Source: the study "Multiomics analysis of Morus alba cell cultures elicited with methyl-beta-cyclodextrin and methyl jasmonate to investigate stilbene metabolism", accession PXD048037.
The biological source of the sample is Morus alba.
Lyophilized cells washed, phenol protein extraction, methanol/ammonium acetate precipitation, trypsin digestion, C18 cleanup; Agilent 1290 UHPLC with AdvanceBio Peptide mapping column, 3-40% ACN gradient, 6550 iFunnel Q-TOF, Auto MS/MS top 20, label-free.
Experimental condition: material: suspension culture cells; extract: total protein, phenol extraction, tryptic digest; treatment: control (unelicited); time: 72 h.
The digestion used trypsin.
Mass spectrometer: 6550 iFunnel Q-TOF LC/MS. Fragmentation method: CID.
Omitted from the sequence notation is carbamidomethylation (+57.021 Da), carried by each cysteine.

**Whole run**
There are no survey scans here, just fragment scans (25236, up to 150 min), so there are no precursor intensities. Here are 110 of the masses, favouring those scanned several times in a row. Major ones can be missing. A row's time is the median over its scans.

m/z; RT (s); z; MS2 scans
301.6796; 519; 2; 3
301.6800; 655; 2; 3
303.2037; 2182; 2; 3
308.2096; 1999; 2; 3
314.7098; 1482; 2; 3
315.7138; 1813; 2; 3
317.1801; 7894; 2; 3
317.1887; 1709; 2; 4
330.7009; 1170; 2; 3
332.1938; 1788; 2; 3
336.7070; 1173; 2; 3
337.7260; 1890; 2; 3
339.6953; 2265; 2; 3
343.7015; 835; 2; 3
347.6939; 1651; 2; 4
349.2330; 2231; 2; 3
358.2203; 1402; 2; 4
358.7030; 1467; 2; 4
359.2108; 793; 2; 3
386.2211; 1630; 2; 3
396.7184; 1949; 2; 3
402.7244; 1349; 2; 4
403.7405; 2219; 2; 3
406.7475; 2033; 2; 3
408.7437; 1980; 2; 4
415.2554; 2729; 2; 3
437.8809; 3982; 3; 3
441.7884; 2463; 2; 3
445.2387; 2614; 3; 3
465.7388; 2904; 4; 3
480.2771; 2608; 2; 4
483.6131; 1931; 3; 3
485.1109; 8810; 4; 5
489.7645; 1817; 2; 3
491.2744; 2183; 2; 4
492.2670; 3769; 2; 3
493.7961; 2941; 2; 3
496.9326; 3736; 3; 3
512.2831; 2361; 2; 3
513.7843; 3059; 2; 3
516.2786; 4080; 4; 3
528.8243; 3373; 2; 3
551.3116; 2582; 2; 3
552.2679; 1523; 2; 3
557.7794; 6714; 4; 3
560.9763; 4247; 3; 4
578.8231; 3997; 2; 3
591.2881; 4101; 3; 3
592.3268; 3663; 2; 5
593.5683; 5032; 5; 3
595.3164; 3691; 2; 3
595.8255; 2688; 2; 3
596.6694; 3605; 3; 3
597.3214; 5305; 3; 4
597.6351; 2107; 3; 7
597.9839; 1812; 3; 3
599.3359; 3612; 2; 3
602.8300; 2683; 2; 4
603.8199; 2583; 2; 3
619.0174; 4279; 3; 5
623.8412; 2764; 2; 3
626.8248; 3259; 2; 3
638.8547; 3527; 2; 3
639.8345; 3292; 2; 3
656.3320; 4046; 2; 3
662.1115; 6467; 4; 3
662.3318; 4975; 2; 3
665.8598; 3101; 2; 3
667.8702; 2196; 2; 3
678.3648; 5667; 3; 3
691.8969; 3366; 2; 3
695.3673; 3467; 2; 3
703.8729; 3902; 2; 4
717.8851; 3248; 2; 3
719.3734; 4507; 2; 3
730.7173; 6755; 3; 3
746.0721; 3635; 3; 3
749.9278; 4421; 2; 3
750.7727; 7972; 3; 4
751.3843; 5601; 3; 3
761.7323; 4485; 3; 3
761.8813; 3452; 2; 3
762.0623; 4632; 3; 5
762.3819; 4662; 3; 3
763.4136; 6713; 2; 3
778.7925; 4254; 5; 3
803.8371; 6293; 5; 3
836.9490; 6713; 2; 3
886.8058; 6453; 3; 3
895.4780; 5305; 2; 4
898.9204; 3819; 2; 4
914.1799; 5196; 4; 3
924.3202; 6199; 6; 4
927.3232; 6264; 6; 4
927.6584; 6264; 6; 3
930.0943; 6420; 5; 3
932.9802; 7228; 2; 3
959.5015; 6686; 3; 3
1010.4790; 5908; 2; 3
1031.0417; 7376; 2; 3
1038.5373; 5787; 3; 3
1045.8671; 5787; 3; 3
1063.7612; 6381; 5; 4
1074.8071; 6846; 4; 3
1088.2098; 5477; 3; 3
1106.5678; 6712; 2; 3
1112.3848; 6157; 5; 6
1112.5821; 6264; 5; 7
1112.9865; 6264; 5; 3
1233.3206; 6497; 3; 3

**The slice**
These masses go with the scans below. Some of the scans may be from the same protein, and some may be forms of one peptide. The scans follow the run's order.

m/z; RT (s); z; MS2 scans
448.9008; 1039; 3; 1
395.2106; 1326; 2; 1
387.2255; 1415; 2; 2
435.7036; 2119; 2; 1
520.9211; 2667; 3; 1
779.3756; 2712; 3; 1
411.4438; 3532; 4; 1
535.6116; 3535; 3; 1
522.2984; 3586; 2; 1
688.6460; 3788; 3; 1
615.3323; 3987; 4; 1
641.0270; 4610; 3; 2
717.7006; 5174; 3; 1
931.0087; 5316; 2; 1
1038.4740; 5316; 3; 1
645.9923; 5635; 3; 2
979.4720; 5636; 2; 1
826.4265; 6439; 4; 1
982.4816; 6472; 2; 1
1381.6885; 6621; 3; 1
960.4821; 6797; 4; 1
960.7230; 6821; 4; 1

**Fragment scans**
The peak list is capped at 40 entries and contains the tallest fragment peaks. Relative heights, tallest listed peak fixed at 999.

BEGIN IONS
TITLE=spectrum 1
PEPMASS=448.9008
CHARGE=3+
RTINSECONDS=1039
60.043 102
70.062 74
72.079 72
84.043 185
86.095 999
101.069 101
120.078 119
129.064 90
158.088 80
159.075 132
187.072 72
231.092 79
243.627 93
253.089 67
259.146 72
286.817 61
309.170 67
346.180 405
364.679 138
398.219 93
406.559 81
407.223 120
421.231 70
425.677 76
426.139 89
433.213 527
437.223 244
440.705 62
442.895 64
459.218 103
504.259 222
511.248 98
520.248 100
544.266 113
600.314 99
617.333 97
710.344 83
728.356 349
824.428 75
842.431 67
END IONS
Ion assignments:
60.043: imm S
72.079: imm V
84.043: imm E-18
86.095: imm L/I
158.088: b3(2+)
159.075: internal-AS
187.072: internal-DA
243.627: y6-18(2+)
309.170: y7(2+)
346.180: y4
364.679: b7(2+)
421.231: b8(2+)
433.213: y5
442.895: precursor-18(3+)
504.259: y6
511.248: b5-18
520.248: b11-17(2+)
544.266: y12(2+)
600.314: y7-17
617.333: y7
710.344: b7-18
728.356: b7
824.428: b8-17
Candidate: EKGVDAQIASGGGR, 90%

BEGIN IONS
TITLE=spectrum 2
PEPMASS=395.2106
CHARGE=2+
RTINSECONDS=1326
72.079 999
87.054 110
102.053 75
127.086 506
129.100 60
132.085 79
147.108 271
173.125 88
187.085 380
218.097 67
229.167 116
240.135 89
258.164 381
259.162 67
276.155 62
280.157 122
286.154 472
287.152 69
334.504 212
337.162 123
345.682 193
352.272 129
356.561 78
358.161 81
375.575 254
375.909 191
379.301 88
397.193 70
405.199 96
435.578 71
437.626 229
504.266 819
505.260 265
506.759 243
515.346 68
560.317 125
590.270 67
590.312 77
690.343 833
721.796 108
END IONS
Ion assignments: -
Candidate: no peptide assigned

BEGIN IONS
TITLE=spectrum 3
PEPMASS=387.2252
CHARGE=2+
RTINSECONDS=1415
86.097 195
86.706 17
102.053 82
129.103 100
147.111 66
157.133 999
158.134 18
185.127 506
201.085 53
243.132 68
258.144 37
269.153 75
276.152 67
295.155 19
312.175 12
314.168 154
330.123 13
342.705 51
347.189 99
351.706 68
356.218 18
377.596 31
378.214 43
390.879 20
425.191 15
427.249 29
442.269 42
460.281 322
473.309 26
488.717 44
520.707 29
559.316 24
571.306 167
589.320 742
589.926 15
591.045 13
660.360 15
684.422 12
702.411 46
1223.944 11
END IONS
Ion assignments:
86.097: imm L/I
129.103: y1-18
147.111: y1
157.133: a2
185.127: b2
201.085: internal-AE
243.132: internal-LE
258.144: y2-18
276.152: y2
295.155: y5(2+)
314.168: b3
342.705: y6-18(2+)
347.189: y3
351.706: y6(2+)
356.218: internal-LEI
378.214: precursor-18(2+)
427.249: b4
442.269: y4-18
460.281: y4
571.306: y5-18
589.320: y5
702.411: y6
Candidate: ALEIAEK, 99%

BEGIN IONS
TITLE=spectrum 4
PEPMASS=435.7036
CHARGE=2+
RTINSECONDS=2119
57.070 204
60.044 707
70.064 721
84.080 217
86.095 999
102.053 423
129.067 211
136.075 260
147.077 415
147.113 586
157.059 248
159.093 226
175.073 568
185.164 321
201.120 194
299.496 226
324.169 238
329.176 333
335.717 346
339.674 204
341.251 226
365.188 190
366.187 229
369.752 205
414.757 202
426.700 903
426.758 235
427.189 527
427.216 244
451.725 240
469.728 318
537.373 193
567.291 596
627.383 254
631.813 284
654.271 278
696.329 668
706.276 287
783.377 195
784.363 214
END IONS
Ion assignments:
60.044: a1
84.080: imm K-17
147.077: a2
147.113: y1
157.059: b2-18
159.093: imm W
175.073: b2
426.700: precursor-18(2+)
427.189: precursor-17(2+)
567.291: y4
696.329: y5
706.276: b6-18
783.377: y6
Candidate: SSEFSWK, 90%

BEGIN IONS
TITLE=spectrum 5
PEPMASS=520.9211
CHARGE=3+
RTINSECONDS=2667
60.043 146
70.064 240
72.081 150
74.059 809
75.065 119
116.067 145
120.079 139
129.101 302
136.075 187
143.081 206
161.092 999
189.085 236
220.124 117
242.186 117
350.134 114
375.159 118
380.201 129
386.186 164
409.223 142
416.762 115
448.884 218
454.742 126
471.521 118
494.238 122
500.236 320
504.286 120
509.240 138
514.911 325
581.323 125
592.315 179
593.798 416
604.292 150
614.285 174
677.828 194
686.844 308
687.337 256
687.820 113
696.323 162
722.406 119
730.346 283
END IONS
Ion assignments: -
Candidate: unassigned

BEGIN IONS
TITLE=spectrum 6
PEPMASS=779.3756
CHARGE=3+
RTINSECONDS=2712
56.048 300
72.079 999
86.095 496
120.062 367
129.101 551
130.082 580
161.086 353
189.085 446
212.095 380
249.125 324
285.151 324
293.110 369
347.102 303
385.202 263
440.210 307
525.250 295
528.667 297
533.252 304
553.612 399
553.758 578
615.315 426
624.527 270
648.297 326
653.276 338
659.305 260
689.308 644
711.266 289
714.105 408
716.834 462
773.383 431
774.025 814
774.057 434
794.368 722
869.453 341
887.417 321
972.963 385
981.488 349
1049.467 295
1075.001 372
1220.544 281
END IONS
Ion assignments:
72.079: imm V
86.095: imm L/I
129.101: y1-18
189.085: b2
659.305: y12-18(2+)
716.834: y13-17(2+)
794.368: y7
887.417: b8
972.963: y17-17(2+)
981.488: y17(2+)
Candidate: TSGEYLVHNGVHTFACSETVK, 60%

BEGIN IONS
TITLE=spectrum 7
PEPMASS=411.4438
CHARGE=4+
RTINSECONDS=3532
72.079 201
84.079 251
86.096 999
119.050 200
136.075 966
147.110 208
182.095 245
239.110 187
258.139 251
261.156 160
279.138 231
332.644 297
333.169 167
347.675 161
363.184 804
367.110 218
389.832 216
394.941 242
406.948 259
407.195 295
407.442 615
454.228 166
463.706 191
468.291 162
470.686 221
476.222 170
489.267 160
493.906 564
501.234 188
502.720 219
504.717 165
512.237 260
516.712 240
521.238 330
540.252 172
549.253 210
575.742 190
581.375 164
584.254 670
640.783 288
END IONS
Ion assignments: -
Candidate: unknown

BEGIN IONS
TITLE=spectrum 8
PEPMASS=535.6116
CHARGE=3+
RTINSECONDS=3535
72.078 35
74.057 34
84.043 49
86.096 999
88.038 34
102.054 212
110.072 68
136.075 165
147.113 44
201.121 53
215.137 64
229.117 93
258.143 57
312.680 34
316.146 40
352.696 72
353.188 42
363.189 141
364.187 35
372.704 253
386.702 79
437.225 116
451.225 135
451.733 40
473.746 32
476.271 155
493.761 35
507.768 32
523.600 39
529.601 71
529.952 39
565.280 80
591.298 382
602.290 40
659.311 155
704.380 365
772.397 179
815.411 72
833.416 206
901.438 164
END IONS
Ion assignments:
84.043: imm E-18
86.096: imm L/I
88.038: imm D
102.054: imm E
110.072: imm H
136.075: imm Y
147.113: y1
201.121: internal-SL
229.117: internal-LD
258.143: y2-18
352.696: y6(2+)
363.189: y3
386.702: b7(2+)
451.225: b8(2+)
476.271: y4
493.761: y9-17(2+)
507.768: b9(2+)
529.601: precursor-18(3+)
565.280: b10(2+)
591.298: y5
602.290: b5
659.311: b6
704.380: y6
772.397: b7
815.411: y7-18
833.416: y7
901.438: b8
Candidate: YTHSLGLELDLSEK, 99%

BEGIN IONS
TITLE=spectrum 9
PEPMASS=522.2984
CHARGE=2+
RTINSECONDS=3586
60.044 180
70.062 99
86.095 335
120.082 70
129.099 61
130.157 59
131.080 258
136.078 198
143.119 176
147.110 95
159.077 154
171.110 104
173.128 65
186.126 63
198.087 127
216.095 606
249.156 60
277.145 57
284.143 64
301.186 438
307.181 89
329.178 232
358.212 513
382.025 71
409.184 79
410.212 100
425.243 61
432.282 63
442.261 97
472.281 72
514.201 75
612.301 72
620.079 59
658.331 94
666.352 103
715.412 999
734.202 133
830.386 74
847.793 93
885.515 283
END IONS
Ion assignments:
60.044: a1
70.062: imm P
86.095: imm L/I
131.080: a2
159.077: b2
198.087: b3-18
216.095: b3
301.186: a4
329.178: b4
358.212: y6(2+)
432.282: y4
715.412: y6
885.515: y8
Candidate: SAGLPWTIAK, 90%

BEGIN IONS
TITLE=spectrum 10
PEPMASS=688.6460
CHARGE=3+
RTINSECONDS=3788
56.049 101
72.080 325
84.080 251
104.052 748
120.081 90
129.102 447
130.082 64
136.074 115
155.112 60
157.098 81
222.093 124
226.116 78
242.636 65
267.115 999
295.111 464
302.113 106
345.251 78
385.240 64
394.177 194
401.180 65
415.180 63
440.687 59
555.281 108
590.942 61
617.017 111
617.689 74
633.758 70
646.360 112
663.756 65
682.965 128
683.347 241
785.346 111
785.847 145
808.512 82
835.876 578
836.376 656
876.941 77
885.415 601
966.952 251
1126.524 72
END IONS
Ion assignments:
72.080: imm V
84.080: imm K-17
104.052: imm M
129.102: y1-18
136.074: imm Y
267.115: a2
295.111: b2
302.113: internal-DW
345.251: y3
394.177: b3
401.180: internal-WDV
440.687: b7-17(2+)
646.360: y5
682.965: precursor-17(3+)
785.346: y12(2+)
785.847: y12(2+) M+1
835.876: y13(2+)
836.376: y13(2+) M+1
885.415: y14(2+)
966.952: y15(2+)
Candidate: MYVTMDRYENDWDVVK, 90%

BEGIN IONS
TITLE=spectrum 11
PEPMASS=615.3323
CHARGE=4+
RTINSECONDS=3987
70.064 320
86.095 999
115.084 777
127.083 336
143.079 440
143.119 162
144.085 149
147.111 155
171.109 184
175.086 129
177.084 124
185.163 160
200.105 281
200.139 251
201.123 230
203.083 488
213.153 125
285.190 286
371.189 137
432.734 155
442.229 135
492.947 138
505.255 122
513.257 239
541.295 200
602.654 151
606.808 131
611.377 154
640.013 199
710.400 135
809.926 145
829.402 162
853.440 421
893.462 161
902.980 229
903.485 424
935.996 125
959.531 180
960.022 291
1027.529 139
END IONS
Ion assignments:
70.064: imm P
86.095: imm L/I
115.084: a2
147.111: y1
200.105: b3
442.229: b5
541.295: b6
640.013: y18(3+)
809.926: y15(2+)
853.440: y16(2+)
902.980: y17(2+)
903.485: y17(2+) M+1
959.531: y18(2+)
Candidate: AAGLEVIVSVRPGNGPLPENHGFK, 90%

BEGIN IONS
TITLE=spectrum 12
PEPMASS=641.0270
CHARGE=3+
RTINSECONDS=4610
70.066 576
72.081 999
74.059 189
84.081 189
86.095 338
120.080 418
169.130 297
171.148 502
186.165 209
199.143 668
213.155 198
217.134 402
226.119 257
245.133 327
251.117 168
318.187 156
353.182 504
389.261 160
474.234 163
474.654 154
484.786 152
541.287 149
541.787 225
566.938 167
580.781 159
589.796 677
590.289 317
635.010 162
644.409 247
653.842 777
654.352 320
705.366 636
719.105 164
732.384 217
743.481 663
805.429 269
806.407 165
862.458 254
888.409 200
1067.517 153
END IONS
Ion assignments:
70.066: imm P
72.081: imm V
74.059: y1(2+)
84.081: imm K-17
86.095: imm L/I
120.080: imm F
171.148: internal-VV-28
199.143: internal-VV
226.119: internal-PGA
353.182: y6(2+)
474.234: internal-PGAFT
580.781: y11-18(2+)
589.796: y11(2+)
590.289: y5-18
635.010: precursor-18(3+)
644.409: b6
705.366: y6
743.481: b7
806.407: y7
Candidate: KVVLFGVPGAFTPTCSLK, 90%

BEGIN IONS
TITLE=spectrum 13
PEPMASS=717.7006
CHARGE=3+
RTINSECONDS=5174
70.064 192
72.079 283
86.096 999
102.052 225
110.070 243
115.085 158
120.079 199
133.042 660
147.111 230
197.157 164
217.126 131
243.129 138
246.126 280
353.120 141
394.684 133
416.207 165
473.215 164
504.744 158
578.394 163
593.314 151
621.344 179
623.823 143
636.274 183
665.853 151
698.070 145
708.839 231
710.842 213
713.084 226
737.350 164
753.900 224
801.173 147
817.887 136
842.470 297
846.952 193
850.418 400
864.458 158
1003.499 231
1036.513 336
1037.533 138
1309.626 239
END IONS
Ion assignments:
70.064: imm P
72.079: imm V
86.096: imm L/I
120.079: imm F
133.042: imm C(cam)
147.111: y1
621.344: y5
842.470: b8
850.418: y7
1036.513: y9
1309.626: y11
Candidate: SKGVDELLCISVNDPFVMK, 90%

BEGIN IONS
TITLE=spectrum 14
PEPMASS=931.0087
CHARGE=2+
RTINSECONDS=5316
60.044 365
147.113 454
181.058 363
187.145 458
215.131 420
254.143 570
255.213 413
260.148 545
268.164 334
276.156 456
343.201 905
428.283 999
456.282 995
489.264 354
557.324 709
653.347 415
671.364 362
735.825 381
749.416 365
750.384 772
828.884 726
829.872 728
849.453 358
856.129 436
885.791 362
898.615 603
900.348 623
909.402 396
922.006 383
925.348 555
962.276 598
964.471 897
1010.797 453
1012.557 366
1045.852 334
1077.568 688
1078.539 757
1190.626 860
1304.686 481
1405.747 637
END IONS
Ion assignments:
147.113: y1
187.145: a2
268.164: b3-18
276.156: y2
343.201: b4
456.282: b5
489.264: y4
557.324: b6
671.364: b7
750.384: y6
849.453: y7
922.006: precursor-18(2+)
964.471: y8
1012.557: b10
1077.568: y9
1190.626: y10
1304.686: y11
1405.747: y12
Candidate: ITAGITNLLDVNFNVEK, 99%

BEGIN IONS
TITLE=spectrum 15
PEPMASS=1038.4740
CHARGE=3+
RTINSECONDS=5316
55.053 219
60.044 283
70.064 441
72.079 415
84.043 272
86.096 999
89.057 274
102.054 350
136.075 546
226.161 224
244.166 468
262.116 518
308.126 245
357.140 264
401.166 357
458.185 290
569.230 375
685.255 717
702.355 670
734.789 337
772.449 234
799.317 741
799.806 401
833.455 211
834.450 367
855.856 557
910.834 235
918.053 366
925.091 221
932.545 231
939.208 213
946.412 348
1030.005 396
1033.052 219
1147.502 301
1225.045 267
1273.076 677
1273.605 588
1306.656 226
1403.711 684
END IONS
Ion assignments:
60.044: a1
70.064: imm P
72.079: imm V
84.043: imm E-18
86.096: imm L/I
102.054: imm E
136.075: imm Y
244.166: y2
262.116: internal-FN
308.126: b3
401.166: internal-PSDT
458.185: internal-PSDTG
569.230: b5
702.355: y13(2+)
833.455: y7
1030.005: y18(2+)
1273.076: y22(2+)
1306.656: y12
1403.711: y13
Candidate: SGYFNPEMEEYVEIPSDTGITFNVQPK + a sodium ion in place of a proton (+21.982 Da) (site open), 40%

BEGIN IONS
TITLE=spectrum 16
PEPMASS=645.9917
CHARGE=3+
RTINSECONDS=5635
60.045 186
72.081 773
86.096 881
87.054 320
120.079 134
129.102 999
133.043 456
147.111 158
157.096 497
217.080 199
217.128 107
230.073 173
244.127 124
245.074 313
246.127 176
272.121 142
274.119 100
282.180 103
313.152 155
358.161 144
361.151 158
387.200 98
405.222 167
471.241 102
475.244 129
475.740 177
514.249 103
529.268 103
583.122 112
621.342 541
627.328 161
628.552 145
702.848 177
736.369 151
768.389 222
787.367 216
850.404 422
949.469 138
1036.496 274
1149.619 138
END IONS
Relative to scan 13, the neutral mass is about 215.13 Da lighter. The peaks in common include scan 13's y1, y5, y7 and y9.
Ion assignments:
60.045: imm S
72.081: imm V
86.096: imm L/I
87.054: imm N
120.079: imm F
129.102: a2
133.043: imm C(cam)
147.111: y1
157.096: b2
217.080: internal-DE-28
230.073: internal-ND
244.127: a3
245.074: internal-DE
246.127: internal-LC-28
272.121: b3
274.119: internal-LC
358.161: internal-DEL
361.151: internal-CIS
387.200: internal-LLC
471.241: internal-DELL
475.244: y8(2+)
514.249: b5
621.342: y5
627.328: b6
702.848: y12-18(2+)
736.369: y6
768.389: y13(2+)
787.367: b7
850.404: y7
949.469: y8
1036.496: y9
1149.619: y10
Candidate: GVDELLCISVNDPFVMK, 99%

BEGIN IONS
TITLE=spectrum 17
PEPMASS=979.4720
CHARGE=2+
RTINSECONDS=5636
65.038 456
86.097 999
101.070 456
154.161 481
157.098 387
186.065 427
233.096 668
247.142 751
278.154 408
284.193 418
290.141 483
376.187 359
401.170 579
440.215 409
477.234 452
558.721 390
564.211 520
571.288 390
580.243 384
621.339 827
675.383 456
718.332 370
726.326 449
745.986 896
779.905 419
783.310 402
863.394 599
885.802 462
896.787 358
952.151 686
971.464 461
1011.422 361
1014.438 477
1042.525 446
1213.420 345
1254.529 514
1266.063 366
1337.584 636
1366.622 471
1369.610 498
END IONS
Ion assignments:
86.097: imm L/I
157.098: b2
278.154: y2
401.170: b4
477.234: y8-18(2+)
621.339: y5
971.464: y8
1337.584: b12
Candidate: GVDELLCISVNDPFVMK + a sodium ion in place of a proton (+21.982 Da) (site open), 30%

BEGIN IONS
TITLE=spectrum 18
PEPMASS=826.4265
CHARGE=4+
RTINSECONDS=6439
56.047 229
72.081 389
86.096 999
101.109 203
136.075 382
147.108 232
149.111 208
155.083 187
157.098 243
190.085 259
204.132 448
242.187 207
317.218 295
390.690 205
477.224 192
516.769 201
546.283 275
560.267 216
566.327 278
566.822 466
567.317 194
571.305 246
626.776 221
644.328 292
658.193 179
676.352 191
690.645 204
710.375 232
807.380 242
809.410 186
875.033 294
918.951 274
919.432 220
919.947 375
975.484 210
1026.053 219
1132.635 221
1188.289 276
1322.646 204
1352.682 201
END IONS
Ion assignments: -
Candidate: none found

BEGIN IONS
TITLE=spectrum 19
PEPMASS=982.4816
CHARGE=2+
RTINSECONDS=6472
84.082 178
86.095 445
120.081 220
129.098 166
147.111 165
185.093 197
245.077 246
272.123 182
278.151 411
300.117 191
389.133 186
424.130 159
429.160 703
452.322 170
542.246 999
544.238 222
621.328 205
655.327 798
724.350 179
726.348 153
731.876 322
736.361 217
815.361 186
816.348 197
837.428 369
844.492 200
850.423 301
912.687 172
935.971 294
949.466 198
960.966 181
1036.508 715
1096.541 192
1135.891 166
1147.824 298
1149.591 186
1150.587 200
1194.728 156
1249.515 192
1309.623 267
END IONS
Against scan 16, this peptide measures about 28.00 Da heavier. Recurring here: that scan's y1, y6, y7, y8 and y9. Moved by the same mass: that scan's b2 to 185.093, b3 to 300.117, b5 to 542.246, b6 to 655.327, b7 to 815.361.
Ion assignments:
86.095: imm L/I
120.081: imm F
147.111: y1
185.093: b2
245.077: internal-DE
272.123: a3
278.151: y2
300.117: b3
429.160: b4
542.246: b5
655.327: b6
736.361: y6
815.361: b7
850.423: y7
949.466: y8
1036.508: y9
1096.541: b10-18
1149.591: y10
1150.587: y10 M+1
1309.623: y11
Candidate: [Formyl]-GVDELLCISVNDPFVMK, 90%

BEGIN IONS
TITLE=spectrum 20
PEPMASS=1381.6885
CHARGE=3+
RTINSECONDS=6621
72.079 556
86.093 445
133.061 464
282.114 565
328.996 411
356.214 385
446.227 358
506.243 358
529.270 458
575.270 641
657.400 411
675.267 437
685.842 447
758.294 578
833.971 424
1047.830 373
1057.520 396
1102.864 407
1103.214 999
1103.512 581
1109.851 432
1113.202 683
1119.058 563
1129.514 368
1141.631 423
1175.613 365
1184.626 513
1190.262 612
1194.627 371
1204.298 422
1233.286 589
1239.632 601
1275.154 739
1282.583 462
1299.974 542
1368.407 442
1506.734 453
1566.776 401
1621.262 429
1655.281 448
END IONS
Ion assignments:
72.079: imm V
133.061: y1
446.227: y4
506.243: b4
529.270: b10(2+)
575.270: y5
1239.632: b24(2+)
1275.154: b25(2+)
Candidate: FRSDVPQGGLANVAATVMNLHGLEAPSNYETTLIEVVDN isolated at M+1, 35% or FRSDVPQGGLANVAATVMNLHGLEAPSN[Deamidated]YETTLIEVVDN, 20%
The 1 Da shift has two readings: isotope or deamidation.

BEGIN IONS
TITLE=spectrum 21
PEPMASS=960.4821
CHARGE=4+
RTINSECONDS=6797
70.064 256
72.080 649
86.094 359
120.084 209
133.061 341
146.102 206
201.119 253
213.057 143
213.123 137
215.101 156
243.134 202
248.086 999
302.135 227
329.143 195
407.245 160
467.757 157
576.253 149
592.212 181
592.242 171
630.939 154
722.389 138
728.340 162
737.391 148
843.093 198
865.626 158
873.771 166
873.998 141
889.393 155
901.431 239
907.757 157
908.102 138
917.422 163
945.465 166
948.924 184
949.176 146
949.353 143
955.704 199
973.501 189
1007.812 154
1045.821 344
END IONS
Ion assignments:
70.064: imm P
72.080: imm V
86.094: imm L/I
133.061: y1
248.086: y2
302.135: b3
329.143: y3-18
Candidate: SDVPQGGLANVAATVMNLHGLEAPSNYETTLIEVVDN, 60%

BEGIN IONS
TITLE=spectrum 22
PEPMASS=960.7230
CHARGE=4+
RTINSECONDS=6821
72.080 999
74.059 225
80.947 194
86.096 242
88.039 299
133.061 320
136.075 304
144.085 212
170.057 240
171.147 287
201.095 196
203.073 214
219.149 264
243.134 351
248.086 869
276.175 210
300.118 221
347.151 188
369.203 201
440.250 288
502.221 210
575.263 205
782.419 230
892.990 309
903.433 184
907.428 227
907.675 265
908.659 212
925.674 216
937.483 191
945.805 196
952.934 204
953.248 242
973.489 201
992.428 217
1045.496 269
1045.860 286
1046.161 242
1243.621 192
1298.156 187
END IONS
Ion assignments:
72.080: imm V
74.059: imm T
86.096: imm L/I
88.039: imm D
133.061: y1
136.075: imm Y
248.086: y2
300.118: internal-PSN[Deamidated]
347.151: y3
575.263: y5
Candidate: SDVPQGGLANVAATVMNLHGLEAPSN[Deamidated]YETTLIEVVDN, 10% or SDVPQGGLANVAATVMN[Deamidated]LHGLEAPSNYETTLIEVVDN, 10% or SDVPQGGLAN[Deamidated]VAATVMNLHGLEAPSNYETTLIEVVDN, 10% or SDVPQ[Deamidated]GGLANVAATVMNLHGLEAPSNYETTLIEVVDN, 10%
Positional isomers that this scan does not fully resolve.

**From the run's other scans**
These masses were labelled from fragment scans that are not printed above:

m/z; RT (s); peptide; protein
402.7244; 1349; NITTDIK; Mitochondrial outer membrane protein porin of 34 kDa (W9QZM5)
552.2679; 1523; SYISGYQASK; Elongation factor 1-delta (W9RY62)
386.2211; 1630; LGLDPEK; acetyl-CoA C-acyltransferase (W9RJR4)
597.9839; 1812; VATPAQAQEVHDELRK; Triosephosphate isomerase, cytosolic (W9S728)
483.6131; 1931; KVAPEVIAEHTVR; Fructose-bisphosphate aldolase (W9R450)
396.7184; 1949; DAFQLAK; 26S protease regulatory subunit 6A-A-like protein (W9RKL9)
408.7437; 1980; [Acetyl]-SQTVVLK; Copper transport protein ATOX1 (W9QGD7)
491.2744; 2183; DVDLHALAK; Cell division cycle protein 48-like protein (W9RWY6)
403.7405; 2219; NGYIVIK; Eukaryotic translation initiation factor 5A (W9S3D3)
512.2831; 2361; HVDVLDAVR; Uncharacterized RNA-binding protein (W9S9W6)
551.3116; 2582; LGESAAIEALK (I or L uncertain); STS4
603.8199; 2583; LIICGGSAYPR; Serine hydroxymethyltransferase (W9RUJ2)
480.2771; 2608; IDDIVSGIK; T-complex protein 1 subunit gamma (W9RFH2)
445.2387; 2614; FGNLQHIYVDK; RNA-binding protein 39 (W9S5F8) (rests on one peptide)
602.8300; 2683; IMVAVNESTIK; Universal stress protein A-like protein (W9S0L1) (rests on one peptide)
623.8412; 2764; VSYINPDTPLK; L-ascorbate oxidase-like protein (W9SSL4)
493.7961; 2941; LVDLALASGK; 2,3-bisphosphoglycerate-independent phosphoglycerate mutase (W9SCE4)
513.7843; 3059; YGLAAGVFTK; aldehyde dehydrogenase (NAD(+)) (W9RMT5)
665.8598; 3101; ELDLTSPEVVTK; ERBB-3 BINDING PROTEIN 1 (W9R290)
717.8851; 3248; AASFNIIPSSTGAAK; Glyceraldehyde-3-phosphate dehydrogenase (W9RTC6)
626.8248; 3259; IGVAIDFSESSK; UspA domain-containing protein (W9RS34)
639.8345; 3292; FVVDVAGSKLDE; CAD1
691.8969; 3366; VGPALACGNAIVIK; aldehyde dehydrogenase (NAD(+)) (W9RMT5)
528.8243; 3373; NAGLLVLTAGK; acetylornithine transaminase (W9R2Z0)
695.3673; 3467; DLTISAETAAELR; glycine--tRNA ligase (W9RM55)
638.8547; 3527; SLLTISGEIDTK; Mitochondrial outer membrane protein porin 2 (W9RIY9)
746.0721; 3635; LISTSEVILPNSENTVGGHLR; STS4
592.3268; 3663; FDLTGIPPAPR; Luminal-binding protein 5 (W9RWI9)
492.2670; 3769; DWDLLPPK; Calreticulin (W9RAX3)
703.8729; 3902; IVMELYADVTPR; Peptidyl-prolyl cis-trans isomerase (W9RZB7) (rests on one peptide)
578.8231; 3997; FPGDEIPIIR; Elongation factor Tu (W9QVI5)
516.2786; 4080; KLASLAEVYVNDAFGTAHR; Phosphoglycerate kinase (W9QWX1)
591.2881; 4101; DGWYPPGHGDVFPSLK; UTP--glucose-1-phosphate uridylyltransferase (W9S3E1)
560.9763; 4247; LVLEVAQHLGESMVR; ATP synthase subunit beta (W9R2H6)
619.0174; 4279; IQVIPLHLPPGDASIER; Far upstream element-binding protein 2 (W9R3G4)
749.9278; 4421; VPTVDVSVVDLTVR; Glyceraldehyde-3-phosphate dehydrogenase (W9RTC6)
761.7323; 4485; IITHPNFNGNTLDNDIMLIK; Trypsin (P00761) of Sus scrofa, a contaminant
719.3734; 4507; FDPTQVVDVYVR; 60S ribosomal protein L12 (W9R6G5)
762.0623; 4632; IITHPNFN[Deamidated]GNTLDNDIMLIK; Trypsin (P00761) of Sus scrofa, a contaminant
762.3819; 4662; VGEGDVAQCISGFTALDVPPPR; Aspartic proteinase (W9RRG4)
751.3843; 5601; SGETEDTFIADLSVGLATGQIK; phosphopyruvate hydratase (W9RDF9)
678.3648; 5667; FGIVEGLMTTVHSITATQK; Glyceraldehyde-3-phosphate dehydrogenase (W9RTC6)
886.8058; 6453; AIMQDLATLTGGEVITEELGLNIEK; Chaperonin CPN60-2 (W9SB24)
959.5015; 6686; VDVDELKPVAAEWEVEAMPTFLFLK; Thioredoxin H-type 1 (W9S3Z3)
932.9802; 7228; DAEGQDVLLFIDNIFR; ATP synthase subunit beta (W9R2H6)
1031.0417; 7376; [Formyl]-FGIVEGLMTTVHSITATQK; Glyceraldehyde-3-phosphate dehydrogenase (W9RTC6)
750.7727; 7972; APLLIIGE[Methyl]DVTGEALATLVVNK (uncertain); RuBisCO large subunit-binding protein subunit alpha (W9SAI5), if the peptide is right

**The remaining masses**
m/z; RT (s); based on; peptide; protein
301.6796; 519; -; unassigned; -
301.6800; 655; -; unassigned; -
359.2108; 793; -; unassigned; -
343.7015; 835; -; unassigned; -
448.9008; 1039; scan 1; EKGVDAQIASGGGR; 2,3-bisphosphoglycerate-independent phosphoglycerate mutase (W9SCE4)
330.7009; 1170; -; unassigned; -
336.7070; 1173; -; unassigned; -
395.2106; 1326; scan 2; unassigned; -
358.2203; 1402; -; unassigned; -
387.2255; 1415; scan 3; ALEIAEK; 2,3-bisphosphoglycerate-independent phosphoglycerate mutase (W9SCE4)
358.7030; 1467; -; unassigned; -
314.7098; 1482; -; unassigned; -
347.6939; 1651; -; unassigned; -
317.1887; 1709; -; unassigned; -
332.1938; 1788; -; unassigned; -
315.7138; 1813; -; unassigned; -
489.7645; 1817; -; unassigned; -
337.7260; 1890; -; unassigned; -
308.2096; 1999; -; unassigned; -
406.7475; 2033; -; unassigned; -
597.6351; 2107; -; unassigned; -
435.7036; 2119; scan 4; SSEFSWK; 2,3-bisphosphoglycerate-independent phosphoglycerate mutase (W9SCE4)
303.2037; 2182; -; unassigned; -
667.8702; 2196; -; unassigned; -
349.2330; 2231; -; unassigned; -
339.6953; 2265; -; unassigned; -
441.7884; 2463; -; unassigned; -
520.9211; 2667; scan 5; unassigned; -
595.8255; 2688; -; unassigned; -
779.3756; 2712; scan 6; TSGEYLVHNGVHTFACSETVK (uncertain); 2,3-bisphosphoglycerate-independent phosphoglycerate mutase (W9SCE4), if the peptide is right
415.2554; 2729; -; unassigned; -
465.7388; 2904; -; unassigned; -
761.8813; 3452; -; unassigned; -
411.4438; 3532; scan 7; unassigned; -
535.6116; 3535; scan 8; YTHSLGLELDLSEK; Glutaredoxin-dependent peroxiredoxin (W9SEV0)
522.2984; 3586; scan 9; SAGLPWTIAK; Acylpyruvase FAHD1 (W9SF71)
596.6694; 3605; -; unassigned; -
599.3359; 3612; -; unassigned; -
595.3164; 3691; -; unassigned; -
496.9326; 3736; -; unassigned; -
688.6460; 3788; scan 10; MYVTMDRYENDWDVVK; 2,3-bisphosphoglycerate-independent phosphoglycerate mutase (W9SCE4)
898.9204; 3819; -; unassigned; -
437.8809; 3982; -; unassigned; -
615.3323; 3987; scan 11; AAGLEVIVSVRPGNGPLPENHGFK; Probable bifunctional methylthioribulose-1-phosphate dehydratase/enolase-phosphatase E1 (W9R946)
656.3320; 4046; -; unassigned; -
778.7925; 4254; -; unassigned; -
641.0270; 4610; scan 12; KVVLFGVPGAFTPTCSLK; Glutaredoxin-dependent peroxiredoxin (W9SEV0)
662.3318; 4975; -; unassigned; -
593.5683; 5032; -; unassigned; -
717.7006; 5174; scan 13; SKGVDELLCISVNDPFVMK; Glutaredoxin-dependent peroxiredoxin (W9SEV0)
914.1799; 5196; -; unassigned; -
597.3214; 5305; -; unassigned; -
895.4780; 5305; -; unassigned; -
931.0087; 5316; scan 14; ITAGITNLLDVNFNVEK; Acylpyruvase FAHD1 (W9SF71)
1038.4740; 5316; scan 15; SGYFNPEMEEYVEIPSDTGITFNVQPK, carrying a sodium ion in place of a proton (+21.982 Da) at an undetermined site (only a guess); 2,3-bisphosphoglycerate-independent phosphoglycerate mutase (W9SCE4), if the peptide is right
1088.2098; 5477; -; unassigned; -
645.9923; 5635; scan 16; GVDELLCISVNDPFVMK; Glutaredoxin-dependent peroxiredoxin (W9SEV0)
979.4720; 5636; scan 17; GVDELLCISVNDPFVMK with a sodium ion in place of a proton (+21.982 Da); the site is not settled (only a guess); Glutaredoxin-dependent peroxiredoxin (W9SEV0), if the peptide is right
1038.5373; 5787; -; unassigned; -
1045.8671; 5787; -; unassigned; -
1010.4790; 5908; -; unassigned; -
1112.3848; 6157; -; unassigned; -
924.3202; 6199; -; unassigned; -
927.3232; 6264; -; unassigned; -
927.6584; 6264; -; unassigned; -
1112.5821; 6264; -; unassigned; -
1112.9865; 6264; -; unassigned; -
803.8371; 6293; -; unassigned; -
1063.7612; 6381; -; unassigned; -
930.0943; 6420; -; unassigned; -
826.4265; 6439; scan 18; unassigned; -
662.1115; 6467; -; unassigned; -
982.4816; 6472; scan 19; [Formyl]-GVDELLCISVNDPFVMK; Glutaredoxin-dependent peroxiredoxin (W9SEV0)
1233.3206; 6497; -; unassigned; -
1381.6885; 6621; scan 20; FRSDVPQGGLANVAATVMNLHGLEAPSNYETTLIEVVDN isolated at M+1 (only a guess); 2,3-bisphosphoglycerate-independent phosphoglycerate mutase (W9SCE4), if the peptide is right
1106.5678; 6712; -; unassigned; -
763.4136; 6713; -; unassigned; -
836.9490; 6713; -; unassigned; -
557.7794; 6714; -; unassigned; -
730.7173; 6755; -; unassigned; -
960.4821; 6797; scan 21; SDVPQGGLANVAATVMNLHGLEAPSNYETTLIEVVDN (uncertain); 2,3-bisphosphoglycerate-independent phosphoglycerate mutase (W9SCE4), if the peptide is right
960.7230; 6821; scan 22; SDVPQGGLANVAATVMNLHGLEAPSN[Deamidated]YETTLIEVVDN (only a guess); 2,3-bisphosphoglycerate-independent phosphoglycerate mutase (W9SCE4), if the peptide is right
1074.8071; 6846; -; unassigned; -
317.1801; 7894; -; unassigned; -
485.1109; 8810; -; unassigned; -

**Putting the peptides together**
- Scans 1, 3, 4 and 10: 4 peptides of 2,3-bisphosphoglycerate-independent phosphoglycerate mutase (L484_022764, W9SCE4, Morus notabilis). These scans cover residues 3-9, 193-222 and 403-409 of its 559 residues. Scans 6, 15, 20, 21 and 22 may belong here too.
- Scans 8, 12, 13, 16 and 19: 4 peptides of Glutaredoxin-dependent peroxiredoxin (L484_001936, W9SEV0, Morus notabilis). These scans cover residues 37-54, 68-86 and 108-121 of its 162 residues. Scan 17 may belong here too.
- Scans 9 and 14: 2 peptides of Acylpyruvase FAHD1 (L484_007204, W9SF71, Morus notabilis). These scans cover residues 110-119 and 201-217 of its 221 residues.